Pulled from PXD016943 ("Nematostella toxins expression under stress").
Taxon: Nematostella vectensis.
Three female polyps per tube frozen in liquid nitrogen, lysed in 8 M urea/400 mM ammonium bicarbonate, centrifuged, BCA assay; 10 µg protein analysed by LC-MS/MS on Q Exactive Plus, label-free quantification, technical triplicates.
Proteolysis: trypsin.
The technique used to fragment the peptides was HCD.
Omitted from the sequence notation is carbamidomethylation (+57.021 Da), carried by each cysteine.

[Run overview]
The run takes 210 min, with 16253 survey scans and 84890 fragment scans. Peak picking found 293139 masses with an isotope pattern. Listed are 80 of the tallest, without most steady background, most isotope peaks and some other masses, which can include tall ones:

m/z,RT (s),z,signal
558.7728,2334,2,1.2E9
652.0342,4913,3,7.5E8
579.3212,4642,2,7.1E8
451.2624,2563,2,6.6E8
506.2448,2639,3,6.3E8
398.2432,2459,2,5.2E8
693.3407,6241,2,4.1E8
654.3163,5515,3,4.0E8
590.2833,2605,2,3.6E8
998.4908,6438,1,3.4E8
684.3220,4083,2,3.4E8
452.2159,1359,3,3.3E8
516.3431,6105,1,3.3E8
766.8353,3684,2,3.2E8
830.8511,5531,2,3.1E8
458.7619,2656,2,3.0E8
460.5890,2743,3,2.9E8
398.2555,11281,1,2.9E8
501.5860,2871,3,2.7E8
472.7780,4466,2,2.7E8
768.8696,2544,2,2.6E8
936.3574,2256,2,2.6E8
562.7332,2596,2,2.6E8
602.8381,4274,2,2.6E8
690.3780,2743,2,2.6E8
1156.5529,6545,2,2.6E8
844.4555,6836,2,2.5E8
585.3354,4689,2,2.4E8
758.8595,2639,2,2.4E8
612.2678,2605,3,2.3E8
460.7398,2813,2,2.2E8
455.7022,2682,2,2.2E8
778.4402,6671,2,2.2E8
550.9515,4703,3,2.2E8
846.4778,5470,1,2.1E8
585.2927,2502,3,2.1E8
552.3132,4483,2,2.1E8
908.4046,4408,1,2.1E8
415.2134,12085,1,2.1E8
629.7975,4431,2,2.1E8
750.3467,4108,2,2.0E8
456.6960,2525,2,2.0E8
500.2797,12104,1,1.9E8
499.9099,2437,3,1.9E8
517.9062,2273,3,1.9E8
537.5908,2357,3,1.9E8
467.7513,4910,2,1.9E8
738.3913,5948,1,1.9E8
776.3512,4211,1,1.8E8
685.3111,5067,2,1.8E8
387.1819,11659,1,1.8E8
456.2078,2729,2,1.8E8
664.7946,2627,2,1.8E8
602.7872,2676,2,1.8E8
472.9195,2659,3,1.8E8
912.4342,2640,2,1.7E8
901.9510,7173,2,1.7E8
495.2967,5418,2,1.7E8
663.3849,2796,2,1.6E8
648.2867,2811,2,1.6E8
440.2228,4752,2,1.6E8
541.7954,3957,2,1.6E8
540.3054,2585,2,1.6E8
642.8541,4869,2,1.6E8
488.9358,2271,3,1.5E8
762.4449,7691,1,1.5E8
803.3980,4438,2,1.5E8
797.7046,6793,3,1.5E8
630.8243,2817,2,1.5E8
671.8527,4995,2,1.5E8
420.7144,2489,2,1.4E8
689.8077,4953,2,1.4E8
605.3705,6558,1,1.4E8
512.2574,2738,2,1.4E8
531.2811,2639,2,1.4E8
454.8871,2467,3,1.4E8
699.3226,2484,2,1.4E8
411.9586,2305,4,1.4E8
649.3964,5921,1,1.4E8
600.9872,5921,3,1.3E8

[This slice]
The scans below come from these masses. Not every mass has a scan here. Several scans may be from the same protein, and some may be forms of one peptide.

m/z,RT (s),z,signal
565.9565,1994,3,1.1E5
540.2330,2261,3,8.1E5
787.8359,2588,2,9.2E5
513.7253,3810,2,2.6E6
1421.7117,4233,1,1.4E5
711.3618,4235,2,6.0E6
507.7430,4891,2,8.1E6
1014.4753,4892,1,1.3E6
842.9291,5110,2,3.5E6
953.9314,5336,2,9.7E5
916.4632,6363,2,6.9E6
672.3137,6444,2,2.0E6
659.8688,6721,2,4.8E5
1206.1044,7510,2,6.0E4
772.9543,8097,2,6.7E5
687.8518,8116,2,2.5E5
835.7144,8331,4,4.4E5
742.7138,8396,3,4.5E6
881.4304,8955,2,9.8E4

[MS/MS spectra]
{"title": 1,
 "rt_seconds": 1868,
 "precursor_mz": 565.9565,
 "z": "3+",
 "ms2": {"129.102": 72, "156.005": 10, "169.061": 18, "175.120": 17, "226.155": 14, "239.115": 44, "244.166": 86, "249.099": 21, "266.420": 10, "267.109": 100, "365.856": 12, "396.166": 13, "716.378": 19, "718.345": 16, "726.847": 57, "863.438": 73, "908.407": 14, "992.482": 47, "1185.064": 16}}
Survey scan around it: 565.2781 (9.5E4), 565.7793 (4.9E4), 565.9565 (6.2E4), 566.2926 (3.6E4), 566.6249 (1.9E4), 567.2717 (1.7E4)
Marked peaks: no ion series assigned
Candidates, best first: no peptide assigned

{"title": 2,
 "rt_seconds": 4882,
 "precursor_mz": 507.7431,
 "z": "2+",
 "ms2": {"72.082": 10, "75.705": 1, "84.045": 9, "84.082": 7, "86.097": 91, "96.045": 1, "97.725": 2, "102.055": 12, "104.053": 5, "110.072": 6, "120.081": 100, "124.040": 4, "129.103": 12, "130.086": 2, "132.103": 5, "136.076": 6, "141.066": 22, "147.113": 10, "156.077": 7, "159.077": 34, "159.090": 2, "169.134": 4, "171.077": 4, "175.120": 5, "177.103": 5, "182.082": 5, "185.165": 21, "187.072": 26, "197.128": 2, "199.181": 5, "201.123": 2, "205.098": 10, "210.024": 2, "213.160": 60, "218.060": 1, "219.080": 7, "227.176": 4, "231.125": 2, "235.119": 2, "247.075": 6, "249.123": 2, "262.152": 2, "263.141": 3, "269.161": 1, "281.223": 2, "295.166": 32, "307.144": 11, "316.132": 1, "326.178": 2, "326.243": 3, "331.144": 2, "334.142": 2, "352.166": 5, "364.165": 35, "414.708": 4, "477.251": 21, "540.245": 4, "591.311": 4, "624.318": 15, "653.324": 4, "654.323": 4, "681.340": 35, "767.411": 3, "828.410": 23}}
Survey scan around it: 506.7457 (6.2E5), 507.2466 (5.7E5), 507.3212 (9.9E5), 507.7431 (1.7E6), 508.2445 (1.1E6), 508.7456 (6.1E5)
Marked peaks:
m/z 147.113: y1
m/z 307.144: y2
m/z 364.165: y3
m/z 477.251: y4
m/z 624.318: y5
m/z 681.340: y6
m/z 828.410: y7
m/z 414.708: y7^2
m/z 187.072: b2
m/z 334.142: b3
m/z 129.103: y1-H2O
m/z 130.086: y1-NH3
m/z 316.132: b3-H2O
m/z 159.077: a2
m/z 177.103: internal FG-CO
m/z 205.098: internal FG
m/z 218.060: internal GC
m/z 331.144: internal IGC
m/z 352.166: internal FGF
m/z 84.045: imm(E-H2O)
m/z 84.082: imm(K-NH3)
m/z 86.097: imm(L/I)
m/z 102.055: imm(E)
m/z 120.081: imm(F)
Candidates, best first:
- GEFGFIGCK [0.99]
From: Fascin (NEMVEDRAFT_v1g182068, A7RUD3)

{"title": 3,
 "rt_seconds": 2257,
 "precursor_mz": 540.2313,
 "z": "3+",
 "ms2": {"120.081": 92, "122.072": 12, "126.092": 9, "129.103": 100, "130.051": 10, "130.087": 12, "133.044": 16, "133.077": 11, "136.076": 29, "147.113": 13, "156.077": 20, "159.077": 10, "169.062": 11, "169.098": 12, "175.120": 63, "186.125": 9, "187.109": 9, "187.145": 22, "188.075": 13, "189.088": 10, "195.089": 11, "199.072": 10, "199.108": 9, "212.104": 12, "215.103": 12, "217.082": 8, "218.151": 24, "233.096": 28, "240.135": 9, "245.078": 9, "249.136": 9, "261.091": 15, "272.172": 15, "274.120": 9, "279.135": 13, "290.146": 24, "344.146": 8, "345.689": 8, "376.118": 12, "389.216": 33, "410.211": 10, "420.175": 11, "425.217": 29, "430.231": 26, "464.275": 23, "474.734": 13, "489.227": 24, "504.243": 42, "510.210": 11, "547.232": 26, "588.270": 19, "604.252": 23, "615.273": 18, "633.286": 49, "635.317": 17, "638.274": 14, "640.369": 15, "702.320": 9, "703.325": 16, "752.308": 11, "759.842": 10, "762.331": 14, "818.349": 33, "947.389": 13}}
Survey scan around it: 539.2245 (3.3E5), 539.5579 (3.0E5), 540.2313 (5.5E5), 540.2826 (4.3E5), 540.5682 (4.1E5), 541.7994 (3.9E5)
Marked peaks:
m/z 175.120: y1
m/z 290.146: y2
m/z 389.216: y3
m/z 504.243: y4
m/z 633.286: y5
m/z 762.331: y6
m/z 615.273: y5-H2O
m/z 169.062: b2-H2O
m/z 510.210: b5-H2O
m/z 638.274: b6-H2O
m/z 752.308: b7-H2O
m/z 420.175: b8-H2O^2
m/z 159.077: a2
m/z 344.146: internal EDV
m/z 120.081: imm(F)
Candidates, best first:
- EGFGHQNSEEDVDR [0.90]
From: Amidase domain-containing protein (NEMVEDRAFT_v1g96904, A7RXI7)

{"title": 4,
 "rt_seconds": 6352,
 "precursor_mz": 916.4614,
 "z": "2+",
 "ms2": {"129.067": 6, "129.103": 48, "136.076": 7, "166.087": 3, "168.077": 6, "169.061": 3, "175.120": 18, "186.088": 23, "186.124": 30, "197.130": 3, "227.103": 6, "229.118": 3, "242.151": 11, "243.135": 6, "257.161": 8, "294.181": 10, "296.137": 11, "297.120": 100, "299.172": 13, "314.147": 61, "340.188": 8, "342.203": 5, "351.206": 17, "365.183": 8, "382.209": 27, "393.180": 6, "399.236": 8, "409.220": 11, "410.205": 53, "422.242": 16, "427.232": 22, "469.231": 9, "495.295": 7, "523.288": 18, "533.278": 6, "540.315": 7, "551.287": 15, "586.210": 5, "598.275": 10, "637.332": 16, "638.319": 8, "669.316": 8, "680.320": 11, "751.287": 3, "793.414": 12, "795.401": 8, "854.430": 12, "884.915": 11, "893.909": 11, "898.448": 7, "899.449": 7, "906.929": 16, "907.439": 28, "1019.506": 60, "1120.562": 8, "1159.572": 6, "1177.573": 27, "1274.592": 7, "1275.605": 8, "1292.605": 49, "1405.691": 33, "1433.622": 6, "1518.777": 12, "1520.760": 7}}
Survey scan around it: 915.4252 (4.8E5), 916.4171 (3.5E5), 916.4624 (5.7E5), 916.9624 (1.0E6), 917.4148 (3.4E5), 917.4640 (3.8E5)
Marked peaks:
m/z 166.087: y1
m/z 294.181: y2
m/z 351.206: y3
m/z 422.242: y4
m/z 551.287: y5
m/z 680.320: y6
m/z 793.414: y7
m/z 1019.506: y9
m/z 1120.562: y10
m/z 1177.573: y11
m/z 1292.605: y12
m/z 1405.691: y13
m/z 1518.777: y14
m/z 186.088: b2
m/z 314.147: b3
m/z 427.232: b4
m/z 540.315: b5
m/z 533.278: y5-H2O
m/z 1159.572: y11-H2O
m/z 1274.592: y12-H2O
m/z 168.077: b2-H2O
m/z 169.061: b2-NH3
m/z 296.137: b3-H2O
m/z 297.120: b3-NH3
m/z 409.220: b4-H2O
m/z 410.205: b4-NH3
m/z 523.288: b5-NH3
m/z 637.332: b6-H2O
m/z 638.319: b6-NH3
m/z 795.401: b8-H2O
m/z 399.236: a4
m/z 129.067: internal AG
m/z 186.124: internal GK
m/z 227.103: internal PE
m/z 229.118: internal LD
m/z 242.151: internal QL
m/z 243.135: internal EL
m/z 257.161: internal AGK
m/z 299.172: internal GQL
m/z 340.188: internal PEL
m/z 342.203: internal LLD
m/z 469.231: internal PELE
m/z 598.275: internal PELEE
m/z 669.316: internal PELEEA
m/z 1275.605: y12-H2O isotope
Candidates, best first:
- QGQLLDGTPELEEAGKF [0.99]
From: Fascin (NEMVEDRAFT_v1g182068, A7RUD3)

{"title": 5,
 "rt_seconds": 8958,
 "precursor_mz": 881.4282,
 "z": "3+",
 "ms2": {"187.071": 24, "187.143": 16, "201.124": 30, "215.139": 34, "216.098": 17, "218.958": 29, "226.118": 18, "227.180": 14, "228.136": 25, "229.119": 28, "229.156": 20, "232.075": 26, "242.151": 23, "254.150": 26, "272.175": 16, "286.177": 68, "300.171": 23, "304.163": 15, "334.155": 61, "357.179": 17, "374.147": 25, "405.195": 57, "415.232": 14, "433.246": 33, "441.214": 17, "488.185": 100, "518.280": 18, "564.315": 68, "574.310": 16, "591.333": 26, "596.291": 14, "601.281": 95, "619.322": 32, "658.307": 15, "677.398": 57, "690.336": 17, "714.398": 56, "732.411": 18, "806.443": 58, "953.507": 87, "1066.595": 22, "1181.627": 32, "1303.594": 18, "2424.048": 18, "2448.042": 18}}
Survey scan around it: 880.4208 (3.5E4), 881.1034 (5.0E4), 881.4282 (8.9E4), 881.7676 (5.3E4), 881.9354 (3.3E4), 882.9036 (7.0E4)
Marked peaks:
m/z 304.163: y2
m/z 564.315: y4
m/z 677.398: y5
m/z 806.443: y6
m/z 953.507: y7
m/z 1066.595: y8
m/z 1181.627: y9
m/z 229.119: b2
m/z 658.307: b7
m/z 201.124: a2
Candidates, best first:
- VEGDGSISVSGEAN[+0.9840]SADLFEIFLER [0.75]
- VEGDGSISVSGEANSADLFEIFLER isolated at M+1 [0.15]
From: Fascin (NEMVEDRAFT_v1g182068, A7RUD3)

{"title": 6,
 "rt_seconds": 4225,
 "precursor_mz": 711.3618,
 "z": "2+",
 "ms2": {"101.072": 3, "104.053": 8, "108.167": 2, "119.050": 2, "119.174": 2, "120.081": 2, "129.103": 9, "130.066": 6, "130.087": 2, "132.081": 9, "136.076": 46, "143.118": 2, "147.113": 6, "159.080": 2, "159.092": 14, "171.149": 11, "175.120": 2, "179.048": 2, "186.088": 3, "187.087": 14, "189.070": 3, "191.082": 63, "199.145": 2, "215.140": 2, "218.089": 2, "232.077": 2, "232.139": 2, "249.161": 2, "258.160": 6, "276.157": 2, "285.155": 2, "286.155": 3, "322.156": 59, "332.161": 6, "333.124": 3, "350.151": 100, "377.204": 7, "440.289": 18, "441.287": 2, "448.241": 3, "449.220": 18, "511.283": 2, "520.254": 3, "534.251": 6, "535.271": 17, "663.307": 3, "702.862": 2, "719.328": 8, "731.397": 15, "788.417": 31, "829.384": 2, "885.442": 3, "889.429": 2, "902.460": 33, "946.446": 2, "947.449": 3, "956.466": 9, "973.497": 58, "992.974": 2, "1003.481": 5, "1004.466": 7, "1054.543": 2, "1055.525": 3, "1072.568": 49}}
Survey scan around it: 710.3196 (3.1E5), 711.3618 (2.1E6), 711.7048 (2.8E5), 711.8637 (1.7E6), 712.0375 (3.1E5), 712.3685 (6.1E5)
Marked peaks:
m/z 147.113: y1
m/z 276.157: y2
m/z 377.204: y3
m/z 448.241: y4
m/z 535.271: y5
m/z 731.397: y7
m/z 788.417: y8
m/z 902.460: y9
m/z 973.497: y10
m/z 1072.568: y11
m/z 350.151: b2
m/z 449.220: b3
m/z 520.254: b4
m/z 129.103: y1-H2O
m/z 130.087: y1-NH3
m/z 885.442: y9-NH3
m/z 956.466: b9-H2O
m/z 322.156: a2
m/z 186.088: internal AN
m/z 258.160: internal WV-CO
m/z 285.155: internal VAN
m/z 286.155: internal WV
m/z 136.076: imm(Y)
m/z 159.092: imm(W)
Candidates, best first:
- YWVANGPVSATEK [0.99]
From: Fascin (NEMVEDRAFT_v1g182068, A7RUD3)

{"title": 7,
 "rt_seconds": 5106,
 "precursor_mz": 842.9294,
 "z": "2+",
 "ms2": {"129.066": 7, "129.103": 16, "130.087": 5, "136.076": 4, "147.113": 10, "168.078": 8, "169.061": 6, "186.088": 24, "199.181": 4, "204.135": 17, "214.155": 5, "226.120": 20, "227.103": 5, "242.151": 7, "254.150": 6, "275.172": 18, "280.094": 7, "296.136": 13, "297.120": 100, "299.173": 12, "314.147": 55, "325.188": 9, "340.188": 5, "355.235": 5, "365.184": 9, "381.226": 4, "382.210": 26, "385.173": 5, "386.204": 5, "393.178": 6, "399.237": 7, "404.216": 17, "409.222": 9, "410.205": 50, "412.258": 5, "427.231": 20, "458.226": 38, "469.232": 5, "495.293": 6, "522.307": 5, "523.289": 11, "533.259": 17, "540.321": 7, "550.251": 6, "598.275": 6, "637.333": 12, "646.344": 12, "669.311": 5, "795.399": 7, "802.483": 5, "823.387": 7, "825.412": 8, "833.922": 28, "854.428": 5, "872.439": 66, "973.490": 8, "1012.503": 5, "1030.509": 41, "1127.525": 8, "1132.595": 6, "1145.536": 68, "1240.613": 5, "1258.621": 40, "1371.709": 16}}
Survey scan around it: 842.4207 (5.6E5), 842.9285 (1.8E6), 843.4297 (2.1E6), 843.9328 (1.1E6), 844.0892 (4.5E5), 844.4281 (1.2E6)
Against scan 4, the neutral mass is about 147.06 Da lighter. The peaks in common include scan 4's b2, b3, b4 and b5. Moved by the same mass: that scan's y2 to 147.113 (y1 here), y3 to 204.135 (y2 here), y4 to 275.172 (y3 here), y5 to 404.216 (y4 here), y6 to 533.259 (y5 here).
Marked peaks:
m/z 147.113: y1
m/z 204.135: y2
m/z 275.172: y3
m/z 404.216: y4
m/z 533.259: y5
m/z 646.344: y6
m/z 872.439: y8
m/z 973.490: y9
m/z 1030.509: y10
m/z 1145.536: y11
m/z 1258.621: y12
m/z 1371.709: y13
m/z 186.088: b2
m/z 314.147: b3
m/z 427.231: b4
m/z 540.321: b5
m/z 129.103: y1-H2O
m/z 130.087: y1-NH3
m/z 386.204: y4-H2O
m/z 854.428: y8-H2O
m/z 1012.503: y10-H2O
m/z 1127.525: y11-H2O
m/z 1240.613: y12-H2O
m/z 168.078: b2-H2O
m/z 169.061: b2-NH3
m/z 296.136: b3-H2O
m/z 297.120: b3-NH3
m/z 409.222: b4-H2O
m/z 410.205: b4-NH3
m/z 522.307: b5-H2O
m/z 523.289: b5-NH3
m/z 637.333: b6-H2O
m/z 795.399: b8-H2O
m/z 399.237: a4
m/z 833.922: precursor-H2O^2
m/z 129.066: internal AG
m/z 214.155: internal QL-CO
m/z 227.103: internal PE
m/z 242.151: internal QL
m/z 299.173: internal GQL
m/z 340.188: internal PEL
m/z 355.235: internal QLL
m/z 385.173: internal GTPE
m/z 412.258: internal GQLL
m/z 469.232: internal PELE
m/z 598.275: internal PELEE
m/z 669.311: internal PELEEA
Candidates, best first:
- QGQLLDGTPELEEAGK [0.99]
From: Fascin (NEMVEDRAFT_v1g182068, A7RUD3)

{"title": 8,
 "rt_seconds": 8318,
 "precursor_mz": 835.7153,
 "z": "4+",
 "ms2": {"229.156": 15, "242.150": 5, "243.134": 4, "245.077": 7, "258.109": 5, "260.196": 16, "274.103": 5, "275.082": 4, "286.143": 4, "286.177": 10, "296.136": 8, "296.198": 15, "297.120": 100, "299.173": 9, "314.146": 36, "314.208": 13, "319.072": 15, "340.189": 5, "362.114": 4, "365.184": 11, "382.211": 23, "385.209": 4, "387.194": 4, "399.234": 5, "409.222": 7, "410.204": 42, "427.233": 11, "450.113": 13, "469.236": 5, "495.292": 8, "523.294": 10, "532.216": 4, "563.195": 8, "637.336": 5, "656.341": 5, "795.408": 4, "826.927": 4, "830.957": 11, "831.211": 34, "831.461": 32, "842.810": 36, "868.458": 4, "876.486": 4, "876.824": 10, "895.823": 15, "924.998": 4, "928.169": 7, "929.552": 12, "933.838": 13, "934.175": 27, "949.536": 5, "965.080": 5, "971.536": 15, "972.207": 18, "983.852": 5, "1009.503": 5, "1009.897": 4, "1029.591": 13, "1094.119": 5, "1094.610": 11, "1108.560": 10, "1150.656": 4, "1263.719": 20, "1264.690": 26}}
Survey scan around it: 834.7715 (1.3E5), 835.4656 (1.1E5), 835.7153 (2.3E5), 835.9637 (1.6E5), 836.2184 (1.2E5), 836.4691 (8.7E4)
Marked peaks:
m/z 260.196: y2
m/z 929.552: y16^2
m/z 965.080: y17^2
m/z 1029.591: y18^2
m/z 1094.119: y19^2
m/z 1150.656: y20^2
m/z 1263.719: y22^2
m/z 842.810: y22^3
m/z 876.486: y23^3
m/z 933.838: y25^3
m/z 971.536: y26^3
m/z 314.146: b3
m/z 427.233: b4
m/z 296.136: b3-H2O
m/z 297.120: b3-NH3
m/z 409.222: b4-H2O
m/z 410.204: b4-NH3
m/z 523.294: b5-NH3
m/z 637.336: b6-H2O
m/z 795.408: b8-H2O
m/z 399.234: a4
m/z 830.957: precursor-H2O^4
m/z 831.211: precursor-NH3^4
m/z 242.150: internal QL
m/z 243.134: internal EL
m/z 258.109: internal EAG
m/z 274.103: internal DGT
m/z 286.143: internal LDG
m/z 299.173: internal GQL
m/z 340.189: internal PEL
m/z 831.461: precursor-NH3^4 isotope
m/z 876.824: y23^3 isotope
m/z 934.175: y25^3 isotope
Candidates, best first:
- QGQLLDGTPELEEAGKFSMEIVNRPLLILK isolated at M+1 [0.90]
From: Fascin (NEMVEDRAFT_v1g182068, A7RUD3)

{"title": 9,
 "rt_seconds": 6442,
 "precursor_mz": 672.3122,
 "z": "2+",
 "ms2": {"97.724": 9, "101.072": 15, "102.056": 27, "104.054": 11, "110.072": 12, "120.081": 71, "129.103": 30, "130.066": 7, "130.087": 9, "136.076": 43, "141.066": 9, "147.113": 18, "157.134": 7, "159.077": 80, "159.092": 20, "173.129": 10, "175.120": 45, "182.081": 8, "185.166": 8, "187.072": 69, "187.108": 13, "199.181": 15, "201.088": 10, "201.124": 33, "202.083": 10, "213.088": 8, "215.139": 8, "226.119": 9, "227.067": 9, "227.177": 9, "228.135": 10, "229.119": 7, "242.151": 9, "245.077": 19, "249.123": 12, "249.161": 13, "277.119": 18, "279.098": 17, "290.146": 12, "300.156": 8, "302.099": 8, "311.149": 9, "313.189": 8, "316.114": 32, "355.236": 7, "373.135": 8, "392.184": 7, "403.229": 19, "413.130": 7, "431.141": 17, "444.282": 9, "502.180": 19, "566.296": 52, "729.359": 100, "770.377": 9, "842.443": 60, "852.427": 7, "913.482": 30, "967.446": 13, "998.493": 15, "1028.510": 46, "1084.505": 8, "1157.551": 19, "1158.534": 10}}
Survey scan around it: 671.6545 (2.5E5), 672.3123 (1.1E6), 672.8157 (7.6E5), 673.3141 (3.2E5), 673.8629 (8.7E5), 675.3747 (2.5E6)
Marked peaks:
m/z 175.120: y1
m/z 290.146: y2
m/z 403.229: y3
m/z 566.296: y4
m/z 729.359: y5
m/z 842.443: y6
m/z 913.482: y7
m/z 1028.510: y8
m/z 1157.551: y9
m/z 187.072: b2
m/z 316.114: b3
m/z 431.141: b4
m/z 502.180: b5
m/z 413.130: b4-H2O
m/z 159.077: a2
m/z 201.088: internal AE
m/z 201.124: internal LD-CO
m/z 227.067: internal ED-H2O
m/z 229.119: internal LD
m/z 245.077: internal ED
m/z 300.156: internal DAL
m/z 392.184: internal YLD
m/z 102.056: imm(E)
m/z 136.076: imm(Y)
Candidates, best first:
- DAEDALYYLDR [0.99]
From: Serine/arginine-rich splicing factor 10 (NEMVEDRAFT_v1g81449, A7RH27)

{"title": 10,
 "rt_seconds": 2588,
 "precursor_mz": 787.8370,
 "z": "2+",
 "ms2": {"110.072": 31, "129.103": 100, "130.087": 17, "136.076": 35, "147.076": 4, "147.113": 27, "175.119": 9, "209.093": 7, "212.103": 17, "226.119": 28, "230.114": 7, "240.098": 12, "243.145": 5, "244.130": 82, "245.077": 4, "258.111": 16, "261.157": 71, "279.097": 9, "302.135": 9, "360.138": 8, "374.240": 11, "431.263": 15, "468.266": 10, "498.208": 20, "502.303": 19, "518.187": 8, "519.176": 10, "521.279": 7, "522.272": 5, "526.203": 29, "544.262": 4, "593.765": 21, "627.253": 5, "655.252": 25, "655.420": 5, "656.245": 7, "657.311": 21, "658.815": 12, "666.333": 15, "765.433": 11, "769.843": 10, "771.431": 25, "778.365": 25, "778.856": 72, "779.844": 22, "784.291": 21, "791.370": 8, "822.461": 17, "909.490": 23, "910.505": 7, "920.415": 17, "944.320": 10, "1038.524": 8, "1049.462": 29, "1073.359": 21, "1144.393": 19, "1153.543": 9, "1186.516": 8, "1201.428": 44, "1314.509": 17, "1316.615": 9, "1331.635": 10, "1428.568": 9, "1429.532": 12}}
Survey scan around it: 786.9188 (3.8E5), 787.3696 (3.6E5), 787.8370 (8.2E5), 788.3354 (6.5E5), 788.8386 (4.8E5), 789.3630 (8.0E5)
Marked peaks:
m/z 147.113: y1
m/z 261.157: y2
m/z 374.240: y3
m/z 431.263: y4
m/z 502.303: y5
m/z 791.370: y7
m/z 920.415: y8
m/z 1049.462: y9
m/z 1186.516: y10
m/z 593.765: y10^2
m/z 526.203: b4
m/z 655.252: b5
m/z 784.291: b6
m/z 944.320: b7
m/z 1073.359: b8
m/z 1144.393: b9
m/z 1201.428: b10
m/z 1314.509: b11
m/z 1428.568: b12
m/z 129.103: y1-H2O
m/z 130.087: y1-NH3
m/z 243.145: y2-H2O
m/z 244.130: y2-NH3
m/z 498.208: a4
m/z 627.253: a5
m/z 240.098: internal EAG-H2O
m/z 258.111: internal EAG
m/z 110.072: imm(H)
m/z 136.076: imm(Y)
Candidates, best first:
- [-17.0265]-QNYHEECEAGINK [0.99]
From: Ferritin (NEMVEDRAFT_v1g235103, A7S8I6)

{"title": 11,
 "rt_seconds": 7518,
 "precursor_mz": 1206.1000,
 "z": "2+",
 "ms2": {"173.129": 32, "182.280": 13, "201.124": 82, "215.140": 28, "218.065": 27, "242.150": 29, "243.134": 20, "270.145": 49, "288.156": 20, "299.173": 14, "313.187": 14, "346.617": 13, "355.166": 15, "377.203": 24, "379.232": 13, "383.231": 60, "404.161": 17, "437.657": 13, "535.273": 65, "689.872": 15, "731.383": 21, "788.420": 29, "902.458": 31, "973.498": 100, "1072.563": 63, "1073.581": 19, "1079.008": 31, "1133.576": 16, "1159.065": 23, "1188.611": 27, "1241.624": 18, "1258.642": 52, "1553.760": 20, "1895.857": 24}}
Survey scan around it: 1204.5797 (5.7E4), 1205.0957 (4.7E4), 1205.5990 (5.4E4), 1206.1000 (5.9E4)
Marked peaks:
m/z 377.203: y3
m/z 535.273: y5
m/z 731.383: y7
m/z 788.420: y8
m/z 902.458: y9
m/z 973.498: y10
m/z 1072.563: y11
m/z 1258.642: y12
m/z 1895.857: y18
m/z 201.124: b2
m/z 288.156: b3
m/z 1241.624: y12-NH3
m/z 270.145: b3-H2O
m/z 383.231: b4-H2O
m/z 173.129: a2
Candidates, best first:
- TVSLLGNN[+0.9840]GMYWVANGPVSATEK isolated at M+2 [0.75]
- TVSLLGN[+0.9840]NGMYWVANGPVSATEK isolated at M+2 [0.15]
From: Fascin (NEMVEDRAFT_v1g182068, A7RUD3)

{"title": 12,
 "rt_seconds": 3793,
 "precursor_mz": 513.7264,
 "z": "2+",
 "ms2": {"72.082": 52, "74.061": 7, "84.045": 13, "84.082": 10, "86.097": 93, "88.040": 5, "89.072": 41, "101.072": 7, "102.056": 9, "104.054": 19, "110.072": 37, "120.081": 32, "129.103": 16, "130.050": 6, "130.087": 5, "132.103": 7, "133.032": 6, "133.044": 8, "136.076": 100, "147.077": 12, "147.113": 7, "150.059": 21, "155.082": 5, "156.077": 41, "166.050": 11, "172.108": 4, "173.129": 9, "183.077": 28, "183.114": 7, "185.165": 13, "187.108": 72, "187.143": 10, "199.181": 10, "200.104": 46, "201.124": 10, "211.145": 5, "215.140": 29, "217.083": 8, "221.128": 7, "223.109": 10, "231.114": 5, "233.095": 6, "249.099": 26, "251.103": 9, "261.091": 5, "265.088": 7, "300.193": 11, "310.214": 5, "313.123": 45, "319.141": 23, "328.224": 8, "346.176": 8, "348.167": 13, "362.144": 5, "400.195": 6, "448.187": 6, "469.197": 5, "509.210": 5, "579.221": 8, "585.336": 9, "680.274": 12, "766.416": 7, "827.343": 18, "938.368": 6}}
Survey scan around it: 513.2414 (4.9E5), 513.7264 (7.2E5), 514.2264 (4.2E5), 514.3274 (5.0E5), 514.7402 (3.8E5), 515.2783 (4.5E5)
Marked peaks:
m/z 156.077: y1
m/z 319.141: y2
m/z 448.187: y3
m/z 579.221: y4
m/z 680.274: y5
m/z 827.343: y6
m/z 200.104: b2
m/z 938.368: y7-NH3
m/z 469.197: y7-H2O^2
m/z 183.077: b2-NH3
m/z 172.108: a2
m/z 509.210: internal FTME
m/z 74.061: imm(T)
m/z 84.045: imm(E-H2O)
m/z 101.072: imm(Q)
m/z 102.056: imm(E)
m/z 104.054: imm(M)
m/z 110.072: imm(H)
m/z 120.081: imm(F)
m/z 136.076: imm(Y)
Candidates, best first:
- AQFTMEYH [0.99]
From: Fascin (NEMVEDRAFT_v1g182068, A7RUD3)

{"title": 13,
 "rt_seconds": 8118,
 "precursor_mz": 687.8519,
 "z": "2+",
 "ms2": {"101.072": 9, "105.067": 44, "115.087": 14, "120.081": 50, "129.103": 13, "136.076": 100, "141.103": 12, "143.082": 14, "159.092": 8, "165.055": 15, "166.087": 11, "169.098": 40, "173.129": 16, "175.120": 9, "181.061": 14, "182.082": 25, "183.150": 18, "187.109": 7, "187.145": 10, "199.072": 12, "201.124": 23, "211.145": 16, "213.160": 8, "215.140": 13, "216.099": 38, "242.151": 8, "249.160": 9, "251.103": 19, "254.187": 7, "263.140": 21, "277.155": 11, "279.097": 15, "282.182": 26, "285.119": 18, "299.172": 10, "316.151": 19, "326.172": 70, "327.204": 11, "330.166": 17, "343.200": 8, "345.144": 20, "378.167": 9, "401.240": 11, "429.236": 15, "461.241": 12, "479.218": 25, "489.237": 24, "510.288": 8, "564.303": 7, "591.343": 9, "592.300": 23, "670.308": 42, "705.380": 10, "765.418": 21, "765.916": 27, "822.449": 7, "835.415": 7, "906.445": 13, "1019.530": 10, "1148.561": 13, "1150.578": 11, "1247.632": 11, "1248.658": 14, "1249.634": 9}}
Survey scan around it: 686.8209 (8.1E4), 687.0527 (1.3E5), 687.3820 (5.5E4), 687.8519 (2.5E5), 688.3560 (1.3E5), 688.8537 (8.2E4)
Marked peaks:
m/z 182.082: y1
m/z 345.144: y2
m/z 670.308: y5
m/z 215.140: b2
m/z 330.166: b3
m/z 429.236: b4
m/z 592.300: b5
m/z 705.380: b6
m/z 187.145: a2
m/z 401.240: a4
m/z 564.303: a5
m/z 316.151: internal TDV
m/z 326.172: internal PLD
m/z 378.167: internal DVY
m/z 479.218: internal TDVY
m/z 489.237: internal PLDY
m/z 136.076: imm(Y)
Candidates, best first:
- ITDVYIPLDYY [0.99]
From: Serine/arginine-rich splicing factor 10 (NEMVEDRAFT_v1g81449, A7RH27)

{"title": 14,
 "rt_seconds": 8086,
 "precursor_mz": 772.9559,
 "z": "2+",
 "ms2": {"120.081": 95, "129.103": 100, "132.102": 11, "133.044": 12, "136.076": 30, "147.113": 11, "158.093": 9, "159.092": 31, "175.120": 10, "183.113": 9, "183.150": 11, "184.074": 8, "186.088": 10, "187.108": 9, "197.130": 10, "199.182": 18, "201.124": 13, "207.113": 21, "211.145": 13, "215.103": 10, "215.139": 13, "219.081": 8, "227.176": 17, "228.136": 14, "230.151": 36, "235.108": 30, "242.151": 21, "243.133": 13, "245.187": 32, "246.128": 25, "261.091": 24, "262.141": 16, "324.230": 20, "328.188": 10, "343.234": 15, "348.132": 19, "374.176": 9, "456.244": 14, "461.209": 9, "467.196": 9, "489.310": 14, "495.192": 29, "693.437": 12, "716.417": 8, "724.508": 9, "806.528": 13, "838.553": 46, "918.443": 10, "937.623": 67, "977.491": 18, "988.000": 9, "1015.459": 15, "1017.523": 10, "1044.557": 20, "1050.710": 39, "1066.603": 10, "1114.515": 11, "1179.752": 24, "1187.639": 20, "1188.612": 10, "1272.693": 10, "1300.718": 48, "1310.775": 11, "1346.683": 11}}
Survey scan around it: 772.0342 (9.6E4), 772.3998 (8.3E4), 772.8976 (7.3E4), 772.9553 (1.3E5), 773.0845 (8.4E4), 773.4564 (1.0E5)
Marked peaks:
m/z 132.102: y1
m/z 245.187: y2
m/z 724.508: y6
m/z 838.553: y7
m/z 937.623: y8
m/z 1050.710: y9
m/z 1179.752: y10
m/z 235.108: b2
m/z 495.192: b4
m/z 977.491: b8
m/z 1187.639: b10
m/z 1300.718: b11
m/z 227.176: y2-H2O
m/z 207.113: a2
m/z 467.196: a4
m/z 183.150: internal PL-CO
m/z 211.145: internal PL
m/z 215.139: internal EI-CO
m/z 219.081: internal SM
m/z 243.133: internal EI
m/z 261.091: internal ME
m/z 324.230: internal PLL
m/z 374.176: internal MEI
m/z 456.244: internal EIVN
m/z 461.209: internal SMEI
m/z 120.081: imm(F)
Candidates, best first:
- FSMEIVNRPLLIL [0.99]
From: Fascin (NEMVEDRAFT_v1g182068, A7RUD3)

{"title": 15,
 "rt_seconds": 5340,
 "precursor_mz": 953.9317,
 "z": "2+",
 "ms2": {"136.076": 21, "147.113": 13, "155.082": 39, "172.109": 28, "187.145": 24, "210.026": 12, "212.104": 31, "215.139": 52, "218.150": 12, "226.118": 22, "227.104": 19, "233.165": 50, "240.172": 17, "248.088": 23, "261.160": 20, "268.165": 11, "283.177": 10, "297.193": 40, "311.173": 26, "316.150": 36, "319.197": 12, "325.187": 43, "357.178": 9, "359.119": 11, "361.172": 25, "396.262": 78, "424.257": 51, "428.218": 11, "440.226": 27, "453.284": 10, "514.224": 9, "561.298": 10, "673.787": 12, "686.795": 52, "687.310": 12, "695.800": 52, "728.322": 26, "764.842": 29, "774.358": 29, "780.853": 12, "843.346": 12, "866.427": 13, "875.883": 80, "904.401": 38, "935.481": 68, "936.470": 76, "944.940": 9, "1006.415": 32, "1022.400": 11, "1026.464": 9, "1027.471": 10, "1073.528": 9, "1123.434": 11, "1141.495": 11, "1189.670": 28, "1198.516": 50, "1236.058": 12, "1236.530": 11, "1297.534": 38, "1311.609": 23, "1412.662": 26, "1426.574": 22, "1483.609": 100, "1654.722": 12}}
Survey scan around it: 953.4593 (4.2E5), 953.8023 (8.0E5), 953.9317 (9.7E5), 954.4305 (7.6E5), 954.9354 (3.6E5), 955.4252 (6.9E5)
Marked peaks:
m/z 248.088: y3
m/z 361.172: y4
m/z 728.322: y7
m/z 843.346: y8
m/z 1006.415: y9
m/z 1297.534: y11
m/z 1426.574: y12
m/z 1483.609: y13
m/z 875.883: y16^2
m/z 904.401: y17^2
m/z 311.173: b4
m/z 424.257: b5
m/z 764.842: b14-H2O^2
m/z 283.177: a4
m/z 396.262: a5
m/z 212.104: internal GPG
m/z 268.165: internal PGL
m/z 325.187: internal GPGL
m/z 357.178: internal GLGE
m/z 136.076: imm(Y)
Candidates, best first:
- VGPGLGEYQYDHETIGGD [0.99]
From: Ferritin (NEMVEDRAFT_v1g235103, A7S8I6)

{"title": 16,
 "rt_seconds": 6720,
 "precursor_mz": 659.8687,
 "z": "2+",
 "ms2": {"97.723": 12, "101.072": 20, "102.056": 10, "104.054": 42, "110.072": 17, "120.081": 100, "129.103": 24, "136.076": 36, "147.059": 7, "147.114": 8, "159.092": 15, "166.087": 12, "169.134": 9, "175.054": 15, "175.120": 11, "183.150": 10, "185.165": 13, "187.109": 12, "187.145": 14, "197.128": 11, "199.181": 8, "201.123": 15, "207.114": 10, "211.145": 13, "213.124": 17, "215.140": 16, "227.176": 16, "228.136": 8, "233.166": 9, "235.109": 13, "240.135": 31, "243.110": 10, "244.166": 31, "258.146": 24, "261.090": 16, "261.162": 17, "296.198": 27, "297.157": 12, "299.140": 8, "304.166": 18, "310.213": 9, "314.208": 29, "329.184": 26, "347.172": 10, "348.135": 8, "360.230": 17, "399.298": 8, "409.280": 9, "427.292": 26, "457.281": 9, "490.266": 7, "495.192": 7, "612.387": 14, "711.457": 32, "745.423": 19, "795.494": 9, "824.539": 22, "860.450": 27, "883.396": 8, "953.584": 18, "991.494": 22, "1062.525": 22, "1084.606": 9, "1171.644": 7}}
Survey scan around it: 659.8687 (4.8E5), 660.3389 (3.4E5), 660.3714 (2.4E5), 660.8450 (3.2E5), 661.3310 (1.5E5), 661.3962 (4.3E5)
Compared with scan 14, this peptide measures about 226.17 Da lighter. The peaks in common include that scan's b2 and b4. Shifted by that mass: that scan's y7 to 612.387 (y5 here), y8 to 711.457 (y6 here), y9 to 824.539 (y7 here), y10 to 953.584 (y8 here).
Marked peaks:
m/z 612.387: y5
m/z 711.457: y6
m/z 824.539: y7
m/z 953.584: y8
m/z 1171.644: y10
m/z 235.109: b2
m/z 495.192: b4
m/z 227.176: y2-H2O
m/z 348.135: b3-H2O
m/z 207.114: a2
m/z 102.056: imm(E)
m/z 104.054: imm(M)
m/z 120.081: imm(F)
Candidates, best first:
- FSMEIVNRPLL [0.95]
From: Fascin (NEMVEDRAFT_v1g182068, A7RUD3)

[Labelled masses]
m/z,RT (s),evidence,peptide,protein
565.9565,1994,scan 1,not assigned,-
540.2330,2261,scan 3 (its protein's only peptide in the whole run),EGFGHQNSEEDVDR,Amidase domain-containing protein (A7RXI7) (rests on one peptide)
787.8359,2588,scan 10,[-17.0265]-QNYHEECEAGINK,Ferritin (A7S8I6)
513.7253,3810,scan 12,AQFTMEYH,Fascin (A7RUD3)
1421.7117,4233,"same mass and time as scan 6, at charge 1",YWVANGPVSATEK,Fascin (A7RUD3)
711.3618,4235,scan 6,YWVANGPVSATEK,Fascin (A7RUD3)
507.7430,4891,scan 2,GEFGFIGCK,Fascin (A7RUD3)
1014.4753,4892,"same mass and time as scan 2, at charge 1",GEFGFIGCK,Fascin (A7RUD3)
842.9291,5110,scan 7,QGQLLDGTPELEEAGK,Fascin (A7RUD3)
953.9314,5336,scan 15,VGPGLGEYQYDHETIGGD,Ferritin (A7S8I6)
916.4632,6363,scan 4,QGQLLDGTPELEEAGKF,Fascin (A7RUD3)
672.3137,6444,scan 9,DAEDALYYLDR,Serine/arginine-rich splicing factor 10 (A7RH27)
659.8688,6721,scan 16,FSMEIVNRPLL,Fascin (A7RUD3)
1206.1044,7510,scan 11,TVSLLGNN[+0.9840]GMYWVANGPVSATEK isolated at M+2 (uncertain),Fascin (A7RUD3)
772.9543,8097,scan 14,FSMEIVNRPLLIL,Fascin (A7RUD3)
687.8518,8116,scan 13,ITDVYIPLDYY,Serine/arginine-rich splicing factor 10 (A7RH27)
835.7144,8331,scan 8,QGQLLDGTPELEEAGKFSMEIVNRPLLILK isolated at M+1,Fascin (A7RUD3)
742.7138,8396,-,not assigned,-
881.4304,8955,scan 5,VEGDGSISVSGEAN[+0.9840]SADLFEIFLER (uncertain),Fascin (A7RUD3)

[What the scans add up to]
- Scans 2, 4, 5, 6, 7, 8, 11, 12, 14 and 16: 10 peptides of Fascin (NEMVEDRAFT_v1g182068, A7RUD3). These scans cover residues 290-312, 318-325, 344-382 and 427-451 of its 488 residues.
- Scans 9 and 13: 2 peptides of Serine/arginine-rich splicing factor 10 (NEMVEDRAFT_v1g81449, A7RH27). These scans cover residues 36-46 and 65-75 of its 95 residues.
- Scans 10 and 15: 2 peptides of Ferritin (NEMVEDRAFT_v1g235103, A7S8I6). These scans cover residues 6-18 and 154-171 of its 171 residues.